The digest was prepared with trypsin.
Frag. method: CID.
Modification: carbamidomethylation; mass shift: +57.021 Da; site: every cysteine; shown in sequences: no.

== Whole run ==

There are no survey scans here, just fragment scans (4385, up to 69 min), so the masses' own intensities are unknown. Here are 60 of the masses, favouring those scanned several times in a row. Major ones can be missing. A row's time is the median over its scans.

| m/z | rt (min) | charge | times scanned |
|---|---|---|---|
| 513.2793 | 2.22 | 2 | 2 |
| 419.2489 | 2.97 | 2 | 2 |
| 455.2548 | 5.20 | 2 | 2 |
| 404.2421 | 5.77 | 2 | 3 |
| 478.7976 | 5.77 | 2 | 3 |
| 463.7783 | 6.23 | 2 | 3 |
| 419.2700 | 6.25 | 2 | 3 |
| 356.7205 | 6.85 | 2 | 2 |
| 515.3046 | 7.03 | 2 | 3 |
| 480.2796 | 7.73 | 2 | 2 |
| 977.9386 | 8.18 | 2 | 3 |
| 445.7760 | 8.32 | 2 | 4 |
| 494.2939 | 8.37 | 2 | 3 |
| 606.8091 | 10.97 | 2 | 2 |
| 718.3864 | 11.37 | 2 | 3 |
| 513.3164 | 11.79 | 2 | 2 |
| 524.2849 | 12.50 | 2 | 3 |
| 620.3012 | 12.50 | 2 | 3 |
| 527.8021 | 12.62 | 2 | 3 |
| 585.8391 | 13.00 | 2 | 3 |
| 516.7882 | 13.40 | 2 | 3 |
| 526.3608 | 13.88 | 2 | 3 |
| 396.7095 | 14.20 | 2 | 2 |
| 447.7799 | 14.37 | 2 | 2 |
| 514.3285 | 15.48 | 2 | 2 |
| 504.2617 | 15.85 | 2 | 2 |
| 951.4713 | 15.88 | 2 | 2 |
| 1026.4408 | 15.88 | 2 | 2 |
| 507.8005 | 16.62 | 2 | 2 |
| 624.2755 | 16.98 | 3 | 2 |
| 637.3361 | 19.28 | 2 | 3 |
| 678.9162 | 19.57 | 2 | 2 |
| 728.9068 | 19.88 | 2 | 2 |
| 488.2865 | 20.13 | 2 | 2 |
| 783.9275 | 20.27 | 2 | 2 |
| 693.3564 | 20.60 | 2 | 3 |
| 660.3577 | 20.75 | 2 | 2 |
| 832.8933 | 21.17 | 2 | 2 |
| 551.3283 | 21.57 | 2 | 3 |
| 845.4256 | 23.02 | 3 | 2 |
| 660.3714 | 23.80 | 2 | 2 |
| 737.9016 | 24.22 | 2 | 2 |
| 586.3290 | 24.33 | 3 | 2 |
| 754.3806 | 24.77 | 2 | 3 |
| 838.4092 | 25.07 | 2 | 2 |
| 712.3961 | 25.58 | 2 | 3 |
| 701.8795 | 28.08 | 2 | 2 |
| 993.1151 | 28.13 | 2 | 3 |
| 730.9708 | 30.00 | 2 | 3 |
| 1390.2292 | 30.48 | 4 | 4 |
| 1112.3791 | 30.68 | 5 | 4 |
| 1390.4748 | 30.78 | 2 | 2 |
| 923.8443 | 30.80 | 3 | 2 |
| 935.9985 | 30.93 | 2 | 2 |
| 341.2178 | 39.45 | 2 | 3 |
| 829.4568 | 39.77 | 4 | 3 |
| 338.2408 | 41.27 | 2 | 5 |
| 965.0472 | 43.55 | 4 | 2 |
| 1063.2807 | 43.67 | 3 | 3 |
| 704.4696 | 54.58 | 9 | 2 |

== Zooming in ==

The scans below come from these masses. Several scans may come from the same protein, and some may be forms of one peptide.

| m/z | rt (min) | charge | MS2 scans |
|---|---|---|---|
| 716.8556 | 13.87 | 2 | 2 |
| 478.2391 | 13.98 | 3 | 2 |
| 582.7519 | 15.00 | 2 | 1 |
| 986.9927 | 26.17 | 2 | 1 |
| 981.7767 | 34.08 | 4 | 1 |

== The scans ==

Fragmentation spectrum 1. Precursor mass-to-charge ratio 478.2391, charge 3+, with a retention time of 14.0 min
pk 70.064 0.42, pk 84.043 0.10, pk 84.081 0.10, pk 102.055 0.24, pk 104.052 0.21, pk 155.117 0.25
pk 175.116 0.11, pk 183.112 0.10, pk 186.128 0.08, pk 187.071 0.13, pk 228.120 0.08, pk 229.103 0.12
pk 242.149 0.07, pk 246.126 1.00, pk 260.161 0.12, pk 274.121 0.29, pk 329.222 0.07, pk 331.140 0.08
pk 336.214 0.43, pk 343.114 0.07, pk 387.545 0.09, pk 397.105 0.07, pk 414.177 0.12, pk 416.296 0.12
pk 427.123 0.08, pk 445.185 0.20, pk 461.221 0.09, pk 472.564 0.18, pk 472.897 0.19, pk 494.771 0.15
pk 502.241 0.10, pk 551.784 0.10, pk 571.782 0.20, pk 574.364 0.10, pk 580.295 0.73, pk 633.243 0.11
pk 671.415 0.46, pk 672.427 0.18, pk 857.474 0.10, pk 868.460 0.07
Annotation:
y1 175.116
y3 416.296
y5 574.364
y6 671.415
y6(2+) 336.214
y8 857.474
y9(2+) 494.771
y10(2+) 551.784
y11(2+) 580.295
b2 274.121
b3 331.140
b4 445.185
b6 633.243
y11-NH3(2+) 571.782
a2 246.126
prec-NH3(3+) 472.564
GE internal 187.071
imm P 70.064
imm E-H2O 84.043
imm K-NH3 84.081
imm E 102.055
imm M 104.052
prec-NH3(3+) isotope 472.897
Hits:
1) CIGNMGEPASLKR, 99%

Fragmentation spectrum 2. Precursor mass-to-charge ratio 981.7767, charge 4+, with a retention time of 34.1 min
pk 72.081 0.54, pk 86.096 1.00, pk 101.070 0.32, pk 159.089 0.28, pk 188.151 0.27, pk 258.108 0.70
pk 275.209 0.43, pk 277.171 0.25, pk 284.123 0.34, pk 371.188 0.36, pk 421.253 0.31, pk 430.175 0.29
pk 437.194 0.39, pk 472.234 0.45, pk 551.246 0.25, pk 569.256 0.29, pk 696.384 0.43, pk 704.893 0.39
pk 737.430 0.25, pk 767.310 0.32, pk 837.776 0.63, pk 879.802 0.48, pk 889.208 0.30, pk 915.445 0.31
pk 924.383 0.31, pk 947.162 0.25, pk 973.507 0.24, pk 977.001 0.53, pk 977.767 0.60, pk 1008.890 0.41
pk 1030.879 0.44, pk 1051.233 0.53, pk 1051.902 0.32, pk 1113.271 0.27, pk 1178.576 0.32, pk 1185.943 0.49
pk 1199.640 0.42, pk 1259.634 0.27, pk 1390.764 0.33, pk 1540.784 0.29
Annotation: -
Hits: no reliable match

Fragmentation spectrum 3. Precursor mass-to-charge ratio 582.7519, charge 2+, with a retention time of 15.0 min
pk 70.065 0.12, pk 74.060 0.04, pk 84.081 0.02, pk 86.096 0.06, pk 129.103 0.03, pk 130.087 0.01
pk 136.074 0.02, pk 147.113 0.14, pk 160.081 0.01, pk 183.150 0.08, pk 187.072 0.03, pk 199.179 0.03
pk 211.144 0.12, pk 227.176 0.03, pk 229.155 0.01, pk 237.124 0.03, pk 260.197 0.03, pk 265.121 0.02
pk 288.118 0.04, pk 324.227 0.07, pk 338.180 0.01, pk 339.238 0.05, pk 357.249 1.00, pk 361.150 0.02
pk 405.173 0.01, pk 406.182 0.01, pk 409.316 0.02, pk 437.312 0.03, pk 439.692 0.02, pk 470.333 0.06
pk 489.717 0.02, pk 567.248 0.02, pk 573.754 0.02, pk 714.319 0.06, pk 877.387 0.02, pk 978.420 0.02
Annotation:
y2 338.180
y4 567.248
y5 714.319
y6 877.387
y7 978.420
y7(2+) 489.717
b2 187.072
b3 288.118
imm T 74.060
imm Y 136.074
Hits:
1) ADTYFDNYR, 90%

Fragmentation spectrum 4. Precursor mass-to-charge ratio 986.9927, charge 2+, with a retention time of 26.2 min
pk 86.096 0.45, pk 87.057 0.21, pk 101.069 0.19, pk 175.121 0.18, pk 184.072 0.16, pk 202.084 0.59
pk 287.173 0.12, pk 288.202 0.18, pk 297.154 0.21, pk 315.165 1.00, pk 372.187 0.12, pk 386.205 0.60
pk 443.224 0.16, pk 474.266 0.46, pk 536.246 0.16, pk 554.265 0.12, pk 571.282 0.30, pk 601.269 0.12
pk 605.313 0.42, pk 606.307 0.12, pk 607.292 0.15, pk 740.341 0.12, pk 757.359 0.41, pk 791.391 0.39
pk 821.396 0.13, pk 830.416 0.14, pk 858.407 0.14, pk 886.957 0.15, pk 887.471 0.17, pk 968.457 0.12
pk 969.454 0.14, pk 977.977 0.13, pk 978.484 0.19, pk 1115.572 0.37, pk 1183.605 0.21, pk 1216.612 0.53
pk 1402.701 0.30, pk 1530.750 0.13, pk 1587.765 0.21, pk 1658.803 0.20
Annotation:
y1 175.121
y2 288.202
y4 474.266
y5 605.313
y6 791.391
y9 1115.572
y10 1216.612
y11 1402.701
y12 1530.750
y13 1587.765
y14 1658.803
b2 202.084
b3 315.165
b4 386.205
b5 443.224
b6 571.282
b7 757.359
b8 858.407
y14-NH3(2+) 821.396
b2-H2O 184.072
b3-H2O 297.154
b6-NH3 554.265
b7-NH3 740.341
b9-H2O 968.457
b9-NH3 969.454
a1 87.057
a3 287.173
a8 830.416
prec-H2O(2+) 977.977
prec-NH3(2+) 978.484
imm L/I 86.096
Hits:
1) NSIAGQWTQPVWMGELR, 99%

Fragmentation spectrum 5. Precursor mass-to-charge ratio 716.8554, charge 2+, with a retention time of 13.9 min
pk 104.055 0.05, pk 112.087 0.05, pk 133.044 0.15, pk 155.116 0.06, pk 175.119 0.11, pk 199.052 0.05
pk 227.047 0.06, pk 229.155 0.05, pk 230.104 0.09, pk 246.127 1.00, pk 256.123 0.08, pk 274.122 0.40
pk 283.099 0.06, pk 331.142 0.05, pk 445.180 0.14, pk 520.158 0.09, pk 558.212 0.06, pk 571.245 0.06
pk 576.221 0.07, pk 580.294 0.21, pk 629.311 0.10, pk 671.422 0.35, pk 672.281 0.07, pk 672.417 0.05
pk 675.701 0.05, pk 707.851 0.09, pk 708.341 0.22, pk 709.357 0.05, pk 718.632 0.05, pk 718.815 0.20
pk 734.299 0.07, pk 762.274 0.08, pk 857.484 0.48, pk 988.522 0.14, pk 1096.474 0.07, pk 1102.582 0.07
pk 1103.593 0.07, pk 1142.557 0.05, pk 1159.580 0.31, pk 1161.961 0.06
The same neutral mass as scan 1, at another charge and at about the same time. Recurring here: scan 1's b2, b3, b4, y1, y6, y8 and y11(2+).
Annotation:
y1 175.119
y6 671.422
y8 857.484
y9 988.522
y10 1102.582
y11 1159.580
y11(2+) 580.294
b2 274.122
b3 331.142
b4 445.180
b5 576.221
y11-NH3 1142.557
b5-H2O 558.212
a1 133.044
a2 246.127
prec-H2O(2+) 707.851
prec-NH3(2+) 708.341
imm M 104.055
imm R-NH3 112.087
y10 isotope 1103.593
Hits:
1) CIGNMGEPASLKR, 99%

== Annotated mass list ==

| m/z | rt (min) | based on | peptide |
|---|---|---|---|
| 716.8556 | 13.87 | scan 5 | CIGNMGEPASLKR |
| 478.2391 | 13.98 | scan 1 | CIGNMGEPASLKR |
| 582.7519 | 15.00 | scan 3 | ADTYFDNYR |
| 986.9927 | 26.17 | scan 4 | NSIAGQWTQPVWMGELR |
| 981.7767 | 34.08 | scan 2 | unlabelled |